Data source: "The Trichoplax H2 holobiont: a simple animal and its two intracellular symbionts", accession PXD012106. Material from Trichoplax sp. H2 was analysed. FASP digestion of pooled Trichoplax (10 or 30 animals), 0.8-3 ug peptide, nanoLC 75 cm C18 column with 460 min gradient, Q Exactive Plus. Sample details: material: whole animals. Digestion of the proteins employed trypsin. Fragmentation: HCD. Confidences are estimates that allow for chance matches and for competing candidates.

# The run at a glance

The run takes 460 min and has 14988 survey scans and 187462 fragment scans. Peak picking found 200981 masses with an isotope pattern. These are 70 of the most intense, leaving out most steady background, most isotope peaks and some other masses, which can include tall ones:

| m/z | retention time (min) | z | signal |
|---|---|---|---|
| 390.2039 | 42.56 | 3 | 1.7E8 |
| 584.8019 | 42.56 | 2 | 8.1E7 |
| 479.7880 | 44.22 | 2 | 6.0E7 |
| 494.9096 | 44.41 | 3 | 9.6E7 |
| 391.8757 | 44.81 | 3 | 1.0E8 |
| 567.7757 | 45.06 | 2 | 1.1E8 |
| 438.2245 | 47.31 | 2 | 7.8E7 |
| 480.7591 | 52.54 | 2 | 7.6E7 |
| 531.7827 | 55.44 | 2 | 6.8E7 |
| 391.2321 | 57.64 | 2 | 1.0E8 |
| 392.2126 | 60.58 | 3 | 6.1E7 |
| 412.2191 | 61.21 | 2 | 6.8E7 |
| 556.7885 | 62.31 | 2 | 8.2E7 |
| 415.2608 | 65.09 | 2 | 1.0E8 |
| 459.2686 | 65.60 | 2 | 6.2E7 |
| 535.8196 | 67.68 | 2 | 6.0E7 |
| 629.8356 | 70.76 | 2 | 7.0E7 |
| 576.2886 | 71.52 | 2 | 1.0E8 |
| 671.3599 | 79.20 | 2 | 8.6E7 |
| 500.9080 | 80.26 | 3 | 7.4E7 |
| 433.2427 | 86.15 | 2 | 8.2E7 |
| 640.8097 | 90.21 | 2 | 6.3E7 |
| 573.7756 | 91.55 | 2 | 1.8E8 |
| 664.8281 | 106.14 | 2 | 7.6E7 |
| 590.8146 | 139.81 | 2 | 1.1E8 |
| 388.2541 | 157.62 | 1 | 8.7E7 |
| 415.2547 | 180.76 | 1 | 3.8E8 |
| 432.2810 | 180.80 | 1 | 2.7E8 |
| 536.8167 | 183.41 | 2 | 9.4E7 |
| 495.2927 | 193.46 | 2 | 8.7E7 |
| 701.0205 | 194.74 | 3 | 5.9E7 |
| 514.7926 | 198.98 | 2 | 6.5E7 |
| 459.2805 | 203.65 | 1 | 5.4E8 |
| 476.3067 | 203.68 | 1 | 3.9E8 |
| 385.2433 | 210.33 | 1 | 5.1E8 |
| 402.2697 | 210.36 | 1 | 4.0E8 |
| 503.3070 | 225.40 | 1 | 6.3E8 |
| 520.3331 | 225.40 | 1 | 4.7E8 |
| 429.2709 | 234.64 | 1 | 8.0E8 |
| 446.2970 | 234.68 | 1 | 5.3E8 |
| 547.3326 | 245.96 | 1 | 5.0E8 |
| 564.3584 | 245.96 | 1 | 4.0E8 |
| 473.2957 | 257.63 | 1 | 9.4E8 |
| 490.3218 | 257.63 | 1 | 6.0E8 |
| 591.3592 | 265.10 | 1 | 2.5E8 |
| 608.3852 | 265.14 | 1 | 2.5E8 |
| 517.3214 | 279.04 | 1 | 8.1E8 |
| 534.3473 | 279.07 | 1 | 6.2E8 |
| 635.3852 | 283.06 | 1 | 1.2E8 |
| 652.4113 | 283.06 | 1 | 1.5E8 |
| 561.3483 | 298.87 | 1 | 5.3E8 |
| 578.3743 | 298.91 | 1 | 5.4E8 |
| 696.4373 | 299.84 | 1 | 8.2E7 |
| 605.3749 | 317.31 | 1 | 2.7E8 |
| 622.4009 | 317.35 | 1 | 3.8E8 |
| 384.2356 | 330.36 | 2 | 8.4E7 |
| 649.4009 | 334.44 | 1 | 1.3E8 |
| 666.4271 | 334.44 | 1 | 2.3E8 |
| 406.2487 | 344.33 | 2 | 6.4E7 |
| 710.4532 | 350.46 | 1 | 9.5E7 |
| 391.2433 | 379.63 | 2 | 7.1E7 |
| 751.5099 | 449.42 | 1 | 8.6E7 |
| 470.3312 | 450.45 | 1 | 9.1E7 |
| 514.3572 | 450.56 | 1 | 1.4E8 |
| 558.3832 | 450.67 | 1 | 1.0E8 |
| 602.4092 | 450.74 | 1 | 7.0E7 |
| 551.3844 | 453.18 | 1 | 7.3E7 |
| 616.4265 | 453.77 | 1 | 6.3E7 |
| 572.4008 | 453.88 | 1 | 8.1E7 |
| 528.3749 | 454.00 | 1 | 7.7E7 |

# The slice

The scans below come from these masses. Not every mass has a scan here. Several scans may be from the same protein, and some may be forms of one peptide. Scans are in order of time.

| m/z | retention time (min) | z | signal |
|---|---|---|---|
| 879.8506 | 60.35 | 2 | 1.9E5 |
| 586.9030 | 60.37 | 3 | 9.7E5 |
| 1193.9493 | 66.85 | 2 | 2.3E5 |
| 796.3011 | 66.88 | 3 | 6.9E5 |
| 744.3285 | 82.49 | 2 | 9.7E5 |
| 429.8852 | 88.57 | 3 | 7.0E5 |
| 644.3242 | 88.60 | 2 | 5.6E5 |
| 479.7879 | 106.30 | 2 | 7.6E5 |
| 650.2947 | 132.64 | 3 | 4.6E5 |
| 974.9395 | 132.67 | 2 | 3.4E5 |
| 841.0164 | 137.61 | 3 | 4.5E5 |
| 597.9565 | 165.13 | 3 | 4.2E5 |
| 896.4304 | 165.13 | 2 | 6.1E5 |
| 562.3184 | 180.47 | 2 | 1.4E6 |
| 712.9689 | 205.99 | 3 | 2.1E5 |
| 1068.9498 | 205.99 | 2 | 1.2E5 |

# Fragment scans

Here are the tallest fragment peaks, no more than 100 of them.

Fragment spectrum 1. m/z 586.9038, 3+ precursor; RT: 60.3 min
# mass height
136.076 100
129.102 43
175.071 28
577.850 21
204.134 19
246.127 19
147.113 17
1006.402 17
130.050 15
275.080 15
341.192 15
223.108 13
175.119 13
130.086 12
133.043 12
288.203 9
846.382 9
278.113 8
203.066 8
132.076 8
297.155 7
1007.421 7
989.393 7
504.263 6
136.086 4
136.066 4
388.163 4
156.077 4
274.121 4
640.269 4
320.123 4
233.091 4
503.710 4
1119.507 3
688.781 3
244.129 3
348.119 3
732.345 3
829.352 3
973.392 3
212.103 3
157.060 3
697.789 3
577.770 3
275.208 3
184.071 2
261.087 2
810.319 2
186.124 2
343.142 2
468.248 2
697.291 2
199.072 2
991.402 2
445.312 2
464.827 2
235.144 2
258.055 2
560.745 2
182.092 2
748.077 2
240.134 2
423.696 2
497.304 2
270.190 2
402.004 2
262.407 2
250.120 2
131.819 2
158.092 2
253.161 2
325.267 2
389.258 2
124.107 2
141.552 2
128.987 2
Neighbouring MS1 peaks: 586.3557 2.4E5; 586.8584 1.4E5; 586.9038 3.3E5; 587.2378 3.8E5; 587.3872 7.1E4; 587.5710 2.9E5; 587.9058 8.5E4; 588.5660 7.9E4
Peak identities: 147.113 y(1) +K, 204.134 y(2) +G, 341.192 y(3) +H, 504.263 y(4) +Y, 732.345 y(6) +NN, 846.382 y(7) +N, 423.696 y(7)²⁺, 1006.402 y(8) +C[+57.0215], 503.710 y(8)²⁺, 1119.507 y(9) +I, 640.269 y(10)²⁺ +C[+57.0215], 697.291 y(11)²⁺ +N, 203.066 b(2) +DS, 129.102 y(1)-H2O, 130.086 y(1)-NH3, 186.124 y(2)-H2O, 829.352 y(7)-NH3, 989.393 y(8)-NH3, 688.781 y(11)-NH3²⁺, 348.119 b(3)-H2O, 175.071 a(2), 246.127 int(C[+57.0215]I-CO), 250.120 int(YN-CO), 274.121 int(C[+57.0215]I), 275.080 int(NC[+57.0215]), 278.113 int(YN), 388.163 int(NC[+57.0215]I), 133.043 imm. C(cam), 136.076 imm. Y, 697.789 y(11)²⁺ 13C
Proposed sequence: DSYNC[+57.0215]IC[+57.0215]NNNYHGK
ID confidence: 0.99
Also possible: none close

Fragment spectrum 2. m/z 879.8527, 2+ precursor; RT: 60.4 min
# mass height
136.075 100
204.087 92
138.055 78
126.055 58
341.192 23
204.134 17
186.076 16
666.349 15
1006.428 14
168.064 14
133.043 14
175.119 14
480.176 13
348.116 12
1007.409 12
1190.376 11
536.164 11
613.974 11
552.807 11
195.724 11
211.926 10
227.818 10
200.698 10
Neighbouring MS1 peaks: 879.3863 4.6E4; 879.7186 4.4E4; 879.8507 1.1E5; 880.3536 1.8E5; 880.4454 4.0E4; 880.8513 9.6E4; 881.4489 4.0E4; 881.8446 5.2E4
Peak identities: 204.134 y(2) +GK, 341.192 y(3) +H, 1006.428 y(8), 480.176 b(4), 348.116 b(3)-H2O, 133.043 imm. C(cam), 136.075 imm. Y
Proposed sequence: DSYNC[+57.0215]IC[+57.0215]NNNYHGK
ID confidence: 0.90
Also possible: none close

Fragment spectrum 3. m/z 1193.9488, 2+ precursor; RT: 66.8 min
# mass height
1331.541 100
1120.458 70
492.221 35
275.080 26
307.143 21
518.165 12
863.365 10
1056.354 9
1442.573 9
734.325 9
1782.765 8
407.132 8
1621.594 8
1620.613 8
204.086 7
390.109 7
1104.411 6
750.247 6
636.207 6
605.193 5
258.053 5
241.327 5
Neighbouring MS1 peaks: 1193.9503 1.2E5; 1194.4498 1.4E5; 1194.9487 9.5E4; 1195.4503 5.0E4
Peak identities: 307.143 y(2) +C[+57.0215]K, 492.221 y(4) +GQ, 734.325 y(6) +NQ, 863.365 y(7) +E, 1120.458 y(9) +PC[+57.0215], 1331.541 y(11) +PN, 275.080 b(2) +NC[+57.0215], 390.109 b(3) +D, 518.165 b(4) +Q, 605.193 b(5) +S, 1056.354 b(8) +YC[+57.0215]Q, 1442.573 y(12)-NH3, 258.053 b(2)-NH3, 750.247 b(6)-H2O
Proposed sequence: NC[+57.0215]DQSYC[+57.0215]QPNPC[+57.0215]ENQGQC[+57.0215]K
ID confidence: 0.99
Also possible: none close

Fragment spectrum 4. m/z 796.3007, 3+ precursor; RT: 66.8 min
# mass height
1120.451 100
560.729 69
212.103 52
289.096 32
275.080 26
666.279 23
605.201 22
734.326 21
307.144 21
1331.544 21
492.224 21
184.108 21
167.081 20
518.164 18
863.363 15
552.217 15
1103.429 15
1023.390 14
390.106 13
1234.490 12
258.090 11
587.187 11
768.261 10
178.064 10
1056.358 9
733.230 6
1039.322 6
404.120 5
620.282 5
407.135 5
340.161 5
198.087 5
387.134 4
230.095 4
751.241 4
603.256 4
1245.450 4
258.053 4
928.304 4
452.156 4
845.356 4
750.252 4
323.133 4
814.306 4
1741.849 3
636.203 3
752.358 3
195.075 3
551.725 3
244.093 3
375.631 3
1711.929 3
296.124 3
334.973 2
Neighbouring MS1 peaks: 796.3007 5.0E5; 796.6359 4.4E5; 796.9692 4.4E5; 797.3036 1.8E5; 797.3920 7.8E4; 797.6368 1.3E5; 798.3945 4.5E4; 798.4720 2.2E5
The same neutral mass as scan 3, in a different charge state and at about the same time. The peaks in common include scan 3's b(5), b(8), y(2), y(4), y(6), y(7), y(9) and y(11).
Peak identities: 307.144 y(2) +C[+57.0215]K, 492.224 y(4) +GQ, 620.282 y(5) +Q, 734.326 y(6) +N, 863.363 y(7) +E, 1023.390 y(8) +C[+57.0215], 1120.451 y(9) +P, 560.729 y(9)²⁺, 1234.490 y(10) +N, 1331.544 y(11) +P, 666.279 y(11)²⁺, 275.080 b(2) +NC[+57.0215], 390.106 b(3) +D, 518.164 b(4) +Q, 605.201 b(5) +S, 768.261 b(6) +Y, 928.304 b(7) +C[+57.0215], 1056.358 b(8) +Q, 603.256 y(5)-NH3, 845.356 y(7)-H2O, 1103.429 y(9)-NH3, 551.725 y(9)-H2O²⁺, 552.217 y(9)-NH3²⁺, 258.053 b(2)-NH3, 587.187 b(5)-H2O, 750.252 b(6)-H2O, 751.241 b(6)-NH3, 1039.322 b(8)-NH3, 184.108 int(PN-CO), 212.103 int(PN), 230.095 int(PC[+57.0215]-CO), 244.093 int(DQ), 258.090 int(PC[+57.0215]), 289.096 int(C[+57.0215]Q), 340.161 int(QPN), 387.134 int(PC[+57.0215]E), 404.120 int(C[+57.0215]DQ)
Proposed sequence: NC[+57.0215]DQSYC[+57.0215]QPNPC[+57.0215]ENQGQC[+57.0215]K
ID confidence: 0.99
Also possible: none close

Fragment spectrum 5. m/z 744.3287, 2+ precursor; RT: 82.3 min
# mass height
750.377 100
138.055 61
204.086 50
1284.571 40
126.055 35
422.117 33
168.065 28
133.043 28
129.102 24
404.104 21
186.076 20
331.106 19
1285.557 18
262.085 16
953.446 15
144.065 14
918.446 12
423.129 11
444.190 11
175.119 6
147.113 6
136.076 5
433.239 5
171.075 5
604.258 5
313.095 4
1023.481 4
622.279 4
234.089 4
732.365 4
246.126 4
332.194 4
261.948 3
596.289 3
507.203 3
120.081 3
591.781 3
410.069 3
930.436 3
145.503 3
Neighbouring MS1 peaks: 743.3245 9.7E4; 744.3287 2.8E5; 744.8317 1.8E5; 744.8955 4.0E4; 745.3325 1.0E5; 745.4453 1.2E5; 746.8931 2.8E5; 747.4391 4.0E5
Peak identities: 147.113 y(1) +K, 332.194 y(3) +GQ, 433.239 y(4) +T, 750.377 y(7) +PGY, 1023.481 y(9) +C[+57.0215]I, 262.085 b(2) +C[+57.0215]T, 422.117 b(3) +C[+57.0215], 129.102 y(1)-H2O, 732.365 y(7)-H2O, 404.104 b(3)-H2O, 133.043 a(1), 234.089 a(2), 138.055 HexNAc fragment, 144.065 HexNAc fragment, 168.065 HexNAc-2H2O, 186.076 HexNAc-H2O, 204.086 HexNAc, 1284.571 Y0, 136.076 imm. Y
Proposed sequence: C[+57.0215]TC[+57.0215]IPGYTGQK, carrying O-linked sugar of composition HexNAc1 (+203.079 Da) at an undetermined site
ID confidence: 0.90
Also possible: none close

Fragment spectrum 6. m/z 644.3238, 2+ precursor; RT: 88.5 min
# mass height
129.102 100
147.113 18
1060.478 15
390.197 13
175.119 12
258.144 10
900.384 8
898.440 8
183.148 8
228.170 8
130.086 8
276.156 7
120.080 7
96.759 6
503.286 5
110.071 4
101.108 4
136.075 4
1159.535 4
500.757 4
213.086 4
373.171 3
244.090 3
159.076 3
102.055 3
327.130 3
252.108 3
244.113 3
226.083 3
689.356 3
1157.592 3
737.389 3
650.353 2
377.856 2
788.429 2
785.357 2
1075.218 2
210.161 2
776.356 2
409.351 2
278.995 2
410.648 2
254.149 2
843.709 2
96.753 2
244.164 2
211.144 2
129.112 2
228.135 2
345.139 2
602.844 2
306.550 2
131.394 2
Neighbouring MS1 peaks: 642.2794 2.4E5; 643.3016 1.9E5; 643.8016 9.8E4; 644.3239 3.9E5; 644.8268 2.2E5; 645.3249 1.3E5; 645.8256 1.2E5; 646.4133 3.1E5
Peak identities: 147.113 y(1) +K, 276.156 y(2) +E, 390.197 y(3) +N, 503.286 y(4) +I, 650.353 y(5) +F, 737.389 y(6) +S, 1060.478 y(8) +C[+57.0215]Y, 1159.535 y(9) +V, 228.170 b(2) +KV, 785.357 b(6), 898.440 b(7) +I, 129.102 y(1)-H2O, 130.086 y(1)-NH3, 258.144 y(2)-H2O, 373.171 y(3)-NH3, 210.161 b(2)-H2O, 211.144 b(2)-NH3, 101.108 a(1), 102.055 imm. E, 120.080 imm. F, 136.075 imm. Y
Proposed sequence: KVC[+57.0215]YSFINEK
ID confidence: 0.99
Also possible: none close

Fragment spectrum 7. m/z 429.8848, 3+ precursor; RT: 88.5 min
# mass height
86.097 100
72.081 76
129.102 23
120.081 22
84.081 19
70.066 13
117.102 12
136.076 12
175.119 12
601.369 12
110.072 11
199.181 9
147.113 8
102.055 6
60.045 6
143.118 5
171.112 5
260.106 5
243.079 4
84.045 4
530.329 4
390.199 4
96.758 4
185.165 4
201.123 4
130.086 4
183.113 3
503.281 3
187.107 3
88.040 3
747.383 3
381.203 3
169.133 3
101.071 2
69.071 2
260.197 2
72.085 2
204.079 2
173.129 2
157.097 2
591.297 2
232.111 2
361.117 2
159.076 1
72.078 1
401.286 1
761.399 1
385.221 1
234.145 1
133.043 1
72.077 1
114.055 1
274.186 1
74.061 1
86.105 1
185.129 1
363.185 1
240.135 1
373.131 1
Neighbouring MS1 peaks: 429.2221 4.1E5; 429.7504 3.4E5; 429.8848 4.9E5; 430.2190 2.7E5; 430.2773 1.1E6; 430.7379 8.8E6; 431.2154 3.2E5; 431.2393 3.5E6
The same neutral mass as scan 6, in a different charge state and at about the same time. Shared peaks include that scan's y(1), y(3) and y(4).
Peak identities: 147.113 y(1) +K, 74.061 y(1)²⁺, 390.199 y(3) +NE, 503.281 y(4) +I, 129.102 y(1)-H2O, 130.086 y(1)-NH3, 232.111 int(VC[+57.0215]-CO), 260.106 int(VC[+57.0215]), 60.045 imm. S, 72.081 imm. V, 84.045 imm. E-H2O, 84.081 imm. K-NH3, 86.097 imm. L/I, 102.055 imm. E, 120.081 imm. F, 133.043 imm. C(cam), 136.076 imm. Y
Proposed sequence: KVC[+57.0215]YSFINEK
ID confidence: 0.70
Also possible: none of these (prob. 0.30)

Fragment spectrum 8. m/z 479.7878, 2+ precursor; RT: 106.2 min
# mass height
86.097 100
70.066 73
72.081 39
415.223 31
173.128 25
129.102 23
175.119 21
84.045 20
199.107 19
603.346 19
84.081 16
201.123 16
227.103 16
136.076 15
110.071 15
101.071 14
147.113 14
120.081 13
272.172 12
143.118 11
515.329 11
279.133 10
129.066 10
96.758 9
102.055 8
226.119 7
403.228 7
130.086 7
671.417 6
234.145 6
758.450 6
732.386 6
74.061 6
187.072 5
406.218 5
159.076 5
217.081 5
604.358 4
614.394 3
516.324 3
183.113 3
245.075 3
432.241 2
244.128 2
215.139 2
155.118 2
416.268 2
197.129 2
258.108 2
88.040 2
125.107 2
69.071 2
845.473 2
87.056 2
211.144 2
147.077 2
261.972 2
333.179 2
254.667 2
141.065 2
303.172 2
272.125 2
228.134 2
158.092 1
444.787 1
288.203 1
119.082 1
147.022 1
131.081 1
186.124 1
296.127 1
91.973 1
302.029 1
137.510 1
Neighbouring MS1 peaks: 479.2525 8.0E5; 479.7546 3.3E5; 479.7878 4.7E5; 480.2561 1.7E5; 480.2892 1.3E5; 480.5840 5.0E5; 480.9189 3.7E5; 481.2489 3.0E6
Peak identities: 175.119 y(1) +R, 288.203 y(2) +L, 515.329 y(4) +VQ, 614.394 y(5) +V, 671.417 y(6) +G, 758.450 y(7) +S, 845.473 y(8) +S, 201.123 b(2) +LS, 158.092 y(1)-NH3, 183.113 b(2)-H2O, 173.128 a(2), 244.128 int(SGV), 72.081 imm. V, 84.045 imm. Q-NH3, 86.097 imm. L/I, 101.071 imm. Q
Proposed sequence: LSSGVVQLR
ID confidence: 0.99
Also possible: none close
Apparently also in the isolation window: GAPESILDR/2 at m/z 479.25, with 129.066 b(2), 226.119 b(3), 403.228 y(3), 603.346 y(5), 732.386 y(6)

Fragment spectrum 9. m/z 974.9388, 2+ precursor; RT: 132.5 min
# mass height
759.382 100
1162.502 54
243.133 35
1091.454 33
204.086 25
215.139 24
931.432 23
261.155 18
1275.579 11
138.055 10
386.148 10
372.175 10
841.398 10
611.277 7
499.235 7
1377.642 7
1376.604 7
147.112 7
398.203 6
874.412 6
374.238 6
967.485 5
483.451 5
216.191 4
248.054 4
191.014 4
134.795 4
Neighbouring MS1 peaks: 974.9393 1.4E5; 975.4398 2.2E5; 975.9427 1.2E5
Peak identities: 147.112 y(1) +K, 261.155 y(2) +N, 374.238 y(3) +L, 759.382 y(6) +PC[+57.0215]Q, 874.412 y(7) +D, 931.432 y(8) +G, 1091.454 y(9) +C[+57.0215], 1162.502 y(10) +A, 1275.579 y(11) +L, 243.133 b(2) +LE, 372.175 b(3) +E, 841.398 b(8)-NH3, 215.139 a(2), 386.148 int(PC[+57.0215]Q), 499.235 int(PC[+57.0215]QL)
Proposed sequence: LEESNTLAC[+57.0215]GDPC[+57.0215]QLNK
ID confidence: 0.99
Also possible: none close

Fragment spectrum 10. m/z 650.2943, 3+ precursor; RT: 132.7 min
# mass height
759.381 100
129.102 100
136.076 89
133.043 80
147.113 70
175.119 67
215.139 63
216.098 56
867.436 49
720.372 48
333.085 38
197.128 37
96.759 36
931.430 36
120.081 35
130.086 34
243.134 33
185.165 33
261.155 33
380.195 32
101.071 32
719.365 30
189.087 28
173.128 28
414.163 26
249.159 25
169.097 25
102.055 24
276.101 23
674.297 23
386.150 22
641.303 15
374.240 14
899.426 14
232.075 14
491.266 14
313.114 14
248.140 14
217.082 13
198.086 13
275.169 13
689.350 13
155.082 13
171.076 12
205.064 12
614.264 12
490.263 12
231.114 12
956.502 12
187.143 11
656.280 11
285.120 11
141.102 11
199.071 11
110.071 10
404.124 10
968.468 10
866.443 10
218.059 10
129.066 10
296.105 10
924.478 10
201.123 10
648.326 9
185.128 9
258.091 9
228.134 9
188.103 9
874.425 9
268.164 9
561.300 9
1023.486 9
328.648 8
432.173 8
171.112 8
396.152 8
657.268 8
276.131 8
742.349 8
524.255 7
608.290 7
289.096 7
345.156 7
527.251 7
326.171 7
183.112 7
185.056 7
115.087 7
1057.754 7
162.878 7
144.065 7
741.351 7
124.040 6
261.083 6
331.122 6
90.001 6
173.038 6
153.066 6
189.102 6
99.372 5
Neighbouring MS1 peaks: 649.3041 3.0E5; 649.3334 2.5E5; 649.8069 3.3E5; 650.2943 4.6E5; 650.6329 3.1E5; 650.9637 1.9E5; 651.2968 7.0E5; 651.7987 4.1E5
The same neutral mass as scan 9, in a different charge state and at about the same time. Shared peaks include scan 9's b(2), y(1), y(2), y(3), y(6) and y(8).
Peak identities: 147.113 y(1) +K, 261.155 y(2) +N, 374.240 y(3) +L, 759.381 y(6) +PC[+57.0215]Q, 380.195 y(6)²⁺, 931.430 y(8) +GD, 243.134 b(2) +LE, 674.297 b(6), 129.102 y(1)-H2O, 130.086 y(1)-NH3, 742.349 y(6)-NH3, 657.268 b(6)-NH3, 215.139 a(2), 289.096 int(AC[+57.0215]G), 333.085 int(C[+57.0215]GD), 386.150 int(PC[+57.0215]Q), 404.124 int(AC[+57.0215]GD), 432.173 int(ESNT), 101.071 imm. Q, 102.055 imm. E, 133.043 imm. C(cam)
Proposed sequence: LEESNTLAC[+57.0215]GDPC[+57.0215]QLNK
ID confidence: 0.99
Also possible: none close

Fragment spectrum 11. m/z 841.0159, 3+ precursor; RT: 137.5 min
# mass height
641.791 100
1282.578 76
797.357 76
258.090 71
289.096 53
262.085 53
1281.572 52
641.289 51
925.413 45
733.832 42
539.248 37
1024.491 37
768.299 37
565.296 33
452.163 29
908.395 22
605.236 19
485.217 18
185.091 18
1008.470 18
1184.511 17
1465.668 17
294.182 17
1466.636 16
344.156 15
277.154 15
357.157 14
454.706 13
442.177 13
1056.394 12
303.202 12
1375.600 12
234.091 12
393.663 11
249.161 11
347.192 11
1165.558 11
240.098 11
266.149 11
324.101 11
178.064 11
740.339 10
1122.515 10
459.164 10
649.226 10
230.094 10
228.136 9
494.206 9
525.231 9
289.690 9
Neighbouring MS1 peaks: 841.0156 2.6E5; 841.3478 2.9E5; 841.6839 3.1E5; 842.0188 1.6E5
Peak identities: 294.182 y(2) +FK, 740.339 y(6), 797.357 y(7) +G, 925.413 y(8) +Q, 1024.491 y(9) +V, 1184.511 y(10) +C[+57.0215], 1281.572 y(11) +P, 641.289 y(11)²⁺, 1465.668 y(13) +PS, 262.085 b(2) +TC[+57.0215], 605.236 b(5) +SQQ, 768.299 b(6) +Y, 1056.394 b(8) +C[+57.0215]Q, 277.154 y(2)-NH3, 908.395 y(8)-NH3, 454.706 y(8)-NH3²⁺, 459.164 b(4)-H2O, 234.091 a(2), 185.091 int(PS), 228.136 int(VQ), 230.094 int(PC[+57.0215]-CO), 258.090 int(PC[+57.0215]), 289.096 int(C[+57.0215]Q), 324.101 int(YC[+57.0215]), 344.156 int(SQQ), 357.157 int(PC[+57.0215]V), 442.177 int(PSPC[+57.0215]), 452.163 int(QYC[+57.0215]), 485.217 int(PC[+57.0215]VQ), 1282.578 y(11) 13C
Proposed sequence: TC[+57.0215]SQQYC[+57.0215]QPSPC[+57.0215]VQGTC[+57.0215]NAFK
ID confidence: 0.99
Also possible: none close

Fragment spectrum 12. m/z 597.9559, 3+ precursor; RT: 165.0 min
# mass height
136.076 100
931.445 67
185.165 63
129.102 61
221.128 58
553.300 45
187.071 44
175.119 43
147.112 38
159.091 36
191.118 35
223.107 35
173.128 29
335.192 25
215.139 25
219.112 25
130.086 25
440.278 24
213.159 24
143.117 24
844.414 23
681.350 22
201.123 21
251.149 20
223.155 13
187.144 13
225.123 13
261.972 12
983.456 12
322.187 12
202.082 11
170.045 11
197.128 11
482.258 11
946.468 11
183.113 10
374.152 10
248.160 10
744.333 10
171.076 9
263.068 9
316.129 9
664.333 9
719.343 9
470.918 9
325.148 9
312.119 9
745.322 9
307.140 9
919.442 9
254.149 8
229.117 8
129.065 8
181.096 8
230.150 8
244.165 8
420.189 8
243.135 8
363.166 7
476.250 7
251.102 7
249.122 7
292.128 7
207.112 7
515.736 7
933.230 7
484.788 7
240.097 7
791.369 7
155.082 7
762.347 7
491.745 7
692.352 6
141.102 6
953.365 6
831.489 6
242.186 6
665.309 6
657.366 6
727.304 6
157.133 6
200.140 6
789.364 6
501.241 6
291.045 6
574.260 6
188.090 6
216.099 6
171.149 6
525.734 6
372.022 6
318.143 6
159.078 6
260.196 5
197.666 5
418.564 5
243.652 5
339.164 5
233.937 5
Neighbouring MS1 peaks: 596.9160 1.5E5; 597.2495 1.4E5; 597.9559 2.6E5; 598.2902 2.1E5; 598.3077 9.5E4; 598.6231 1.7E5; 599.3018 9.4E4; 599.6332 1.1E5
Peak identities: 147.112 y(1) +K, 248.160 y(2) +T, 335.192 y(3) +S, 482.258 y(4) +F, 553.300 y(5) +A, 681.350 y(6) +Q, 844.414 y(7) +Y, 931.445 y(8) +S, 219.112 b(2) +FA, 420.189 b(4) +NS, 574.260 b(6) +PG, 762.347 b(8) +ST, 129.102 y(1)-H2O, 130.086 y(1)-NH3, 230.150 y(2)-H2O, 664.333 y(6)-NH3, 316.129 b(3)-NH3, 744.333 b(8)-H2O, 745.322 b(8)-NH3, 191.118 a(2), 363.166 int(YQA), 136.076 imm. Y
Proposed sequence: FANSPGSTVSYQAFSTK
ID confidence: 0.99
Also possible: none close

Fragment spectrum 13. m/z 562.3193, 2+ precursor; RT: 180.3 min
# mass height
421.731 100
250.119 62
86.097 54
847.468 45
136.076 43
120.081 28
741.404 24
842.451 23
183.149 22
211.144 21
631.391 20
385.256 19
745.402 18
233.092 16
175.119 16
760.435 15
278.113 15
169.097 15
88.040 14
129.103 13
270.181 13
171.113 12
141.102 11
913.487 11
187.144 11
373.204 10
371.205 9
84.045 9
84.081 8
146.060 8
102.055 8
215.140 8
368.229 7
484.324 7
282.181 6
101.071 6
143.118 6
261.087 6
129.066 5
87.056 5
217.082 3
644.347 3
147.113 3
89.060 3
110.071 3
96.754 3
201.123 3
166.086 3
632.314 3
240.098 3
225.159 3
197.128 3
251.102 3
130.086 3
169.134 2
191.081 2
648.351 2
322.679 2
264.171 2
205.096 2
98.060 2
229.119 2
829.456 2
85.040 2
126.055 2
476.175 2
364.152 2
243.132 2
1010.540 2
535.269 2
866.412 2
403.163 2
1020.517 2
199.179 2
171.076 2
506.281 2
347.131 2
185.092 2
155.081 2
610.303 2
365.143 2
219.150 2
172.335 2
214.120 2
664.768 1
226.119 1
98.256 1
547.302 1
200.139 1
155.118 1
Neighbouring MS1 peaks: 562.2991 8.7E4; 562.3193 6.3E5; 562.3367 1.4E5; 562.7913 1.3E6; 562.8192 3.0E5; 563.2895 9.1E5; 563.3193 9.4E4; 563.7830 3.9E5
Peak identities: 175.119 y(1) +R, 535.269 y(4) +C[+57.0215]SL, 648.351 y(5) +L, 745.402 y(6) +P, 373.204 y(6)²⁺, 842.451 y(7) +P, 421.731 y(7)²⁺, 913.487 y(8) +A, 1010.540 y(9) +P, 211.144 b(2) +LP, 282.181 b(3) +A, 264.171 b(3)-H2O, 183.149 a(2), 86.097 imm. L/I
Proposed sequence: LPAPPLC[+57.0215]SLR
ID confidence: 0.99
Also possible: none close
Apparently also in the isolation window: NYSEFVPLR/2 at m/z 562.79, with 278.113 b(2), 365.143 b(3), 385.256 y(3), 484.324 y(4), 631.391 y(5), 760.435 y(6), 847.468 y(7)

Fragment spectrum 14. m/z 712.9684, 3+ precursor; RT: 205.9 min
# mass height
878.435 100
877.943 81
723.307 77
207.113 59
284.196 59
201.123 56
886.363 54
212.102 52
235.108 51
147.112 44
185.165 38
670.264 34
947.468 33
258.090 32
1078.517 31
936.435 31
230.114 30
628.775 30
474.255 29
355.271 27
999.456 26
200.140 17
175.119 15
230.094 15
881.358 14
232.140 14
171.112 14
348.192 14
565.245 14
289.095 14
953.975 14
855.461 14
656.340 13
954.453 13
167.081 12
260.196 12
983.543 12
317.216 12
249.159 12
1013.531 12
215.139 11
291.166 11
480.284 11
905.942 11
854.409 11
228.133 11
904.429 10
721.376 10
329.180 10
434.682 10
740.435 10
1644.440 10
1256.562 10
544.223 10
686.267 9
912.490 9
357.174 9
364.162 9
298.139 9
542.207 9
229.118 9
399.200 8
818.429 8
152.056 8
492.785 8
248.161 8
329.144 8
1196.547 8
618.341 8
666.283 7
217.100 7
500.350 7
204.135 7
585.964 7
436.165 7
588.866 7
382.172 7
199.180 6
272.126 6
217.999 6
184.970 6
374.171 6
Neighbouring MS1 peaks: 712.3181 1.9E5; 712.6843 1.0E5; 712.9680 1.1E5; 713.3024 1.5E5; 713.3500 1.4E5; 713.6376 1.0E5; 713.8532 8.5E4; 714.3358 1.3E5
Peak identities: 147.112 y(1) +K, 204.135 y(2) +G, 291.166 y(3) +S, 565.245 y(5) +C[+57.0215]N, 666.283 y(6) +T, 723.307 y(7) +G, 886.363 y(8) +Y, 999.456 y(9) +L, 628.775 y(11)²⁺ +PC[+57.0215], 235.108 b(2) +FS, 382.172 b(3) +F, 542.207 b(4) +C[+57.0215], 670.264 b(5) +Q, 881.358 b(7) +PN, 434.682 y(8)-H2O²⁺, 217.100 b(2)-H2O, 364.162 b(3)-H2O, 207.113 a(2), 436.165 int(FC[+57.0215]Q)
Proposed sequence: FSFC[+57.0215]QPNPC[+57.0215]LYGTC[+57.0215]NSGK
ID confidence: 0.99
Also possible: none close

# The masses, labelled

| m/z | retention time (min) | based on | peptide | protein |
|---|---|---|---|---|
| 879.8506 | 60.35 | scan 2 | DSYNC[+57.0215]IC[+57.0215]NNNYHGK | Uncharacterized protein (B3RRK3) |
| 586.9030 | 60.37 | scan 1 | DSYNC[+57.0215]IC[+57.0215]NNNYHGK | Uncharacterized protein (B3RRK3) |
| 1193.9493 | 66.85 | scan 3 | NC[+57.0215]DQSYC[+57.0215]QPNPC[+57.0215]ENQGQC[+57.0215]K | Uncharacterized protein (B3RRK3) |
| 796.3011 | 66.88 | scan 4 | NC[+57.0215]DQSYC[+57.0215]QPNPC[+57.0215]ENQGQC[+57.0215]K | Uncharacterized protein (B3RRK3) |
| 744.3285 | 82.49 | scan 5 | C[+57.0215]TC[+57.0215]IPGYTGQK + O-linked sugar of composition HexNAc1 (+203.079 Da) (site open) | Uncharacterized protein (B3RRK3) |
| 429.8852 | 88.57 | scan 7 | KVC[+57.0215]YSFINEK (uncertain) | Uncharacterized protein (B3RRK3), if the peptide is right |
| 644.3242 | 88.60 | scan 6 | KVC[+57.0215]YSFINEK | Uncharacterized protein (B3RRK3) |
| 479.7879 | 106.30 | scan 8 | LSSGVVQLR | Uncharacterized protein (B3RRK3) |
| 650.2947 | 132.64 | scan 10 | LEESNTLAC[+57.0215]GDPC[+57.0215]QLNK | Uncharacterized protein (B3RRK3) |
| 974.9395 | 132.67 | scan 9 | LEESNTLAC[+57.0215]GDPC[+57.0215]QLNK | Uncharacterized protein (B3RRK3) |
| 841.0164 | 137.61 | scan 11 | TC[+57.0215]SQQYC[+57.0215]QPSPC[+57.0215]VQGTC[+57.0215]NAFK | Uncharacterized protein (B3RRK3) |
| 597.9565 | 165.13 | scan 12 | FANSPGSTVSYQAFSTK | Uncharacterized protein (B3RRK3) |
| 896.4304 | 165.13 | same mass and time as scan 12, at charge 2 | FANSPGSTVSYQAFSTK | Uncharacterized protein (B3RRK3) |
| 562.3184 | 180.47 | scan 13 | LPAPPLC[+57.0215]SLR | Uncharacterized protein (B3RRK3) |
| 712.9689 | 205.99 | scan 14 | FSFC[+57.0215]QPNPC[+57.0215]LYGTC[+57.0215]NSGK | Uncharacterized protein (B3RRK3) |
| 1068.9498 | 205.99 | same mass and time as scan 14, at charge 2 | FSFC[+57.0215]QPNPC[+57.0215]LYGTC[+57.0215]NSGK | Uncharacterized protein (B3RRK3) |

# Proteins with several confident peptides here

- Scans 1, 2, 3, 4, 5, 6, 8, 9, 10, 11, 12, 13 and 14: 10 peptides of Uncharacterized protein (TRIADDRAFT_54273, B3RRK3, Trichoplax adhaerens). These scans cover residues 142-151, 171-180, 186-236, 254-274, 297-307, 589-605, 772-788 and 926-934 of its 1046 residues. Scan 7 may belong here too.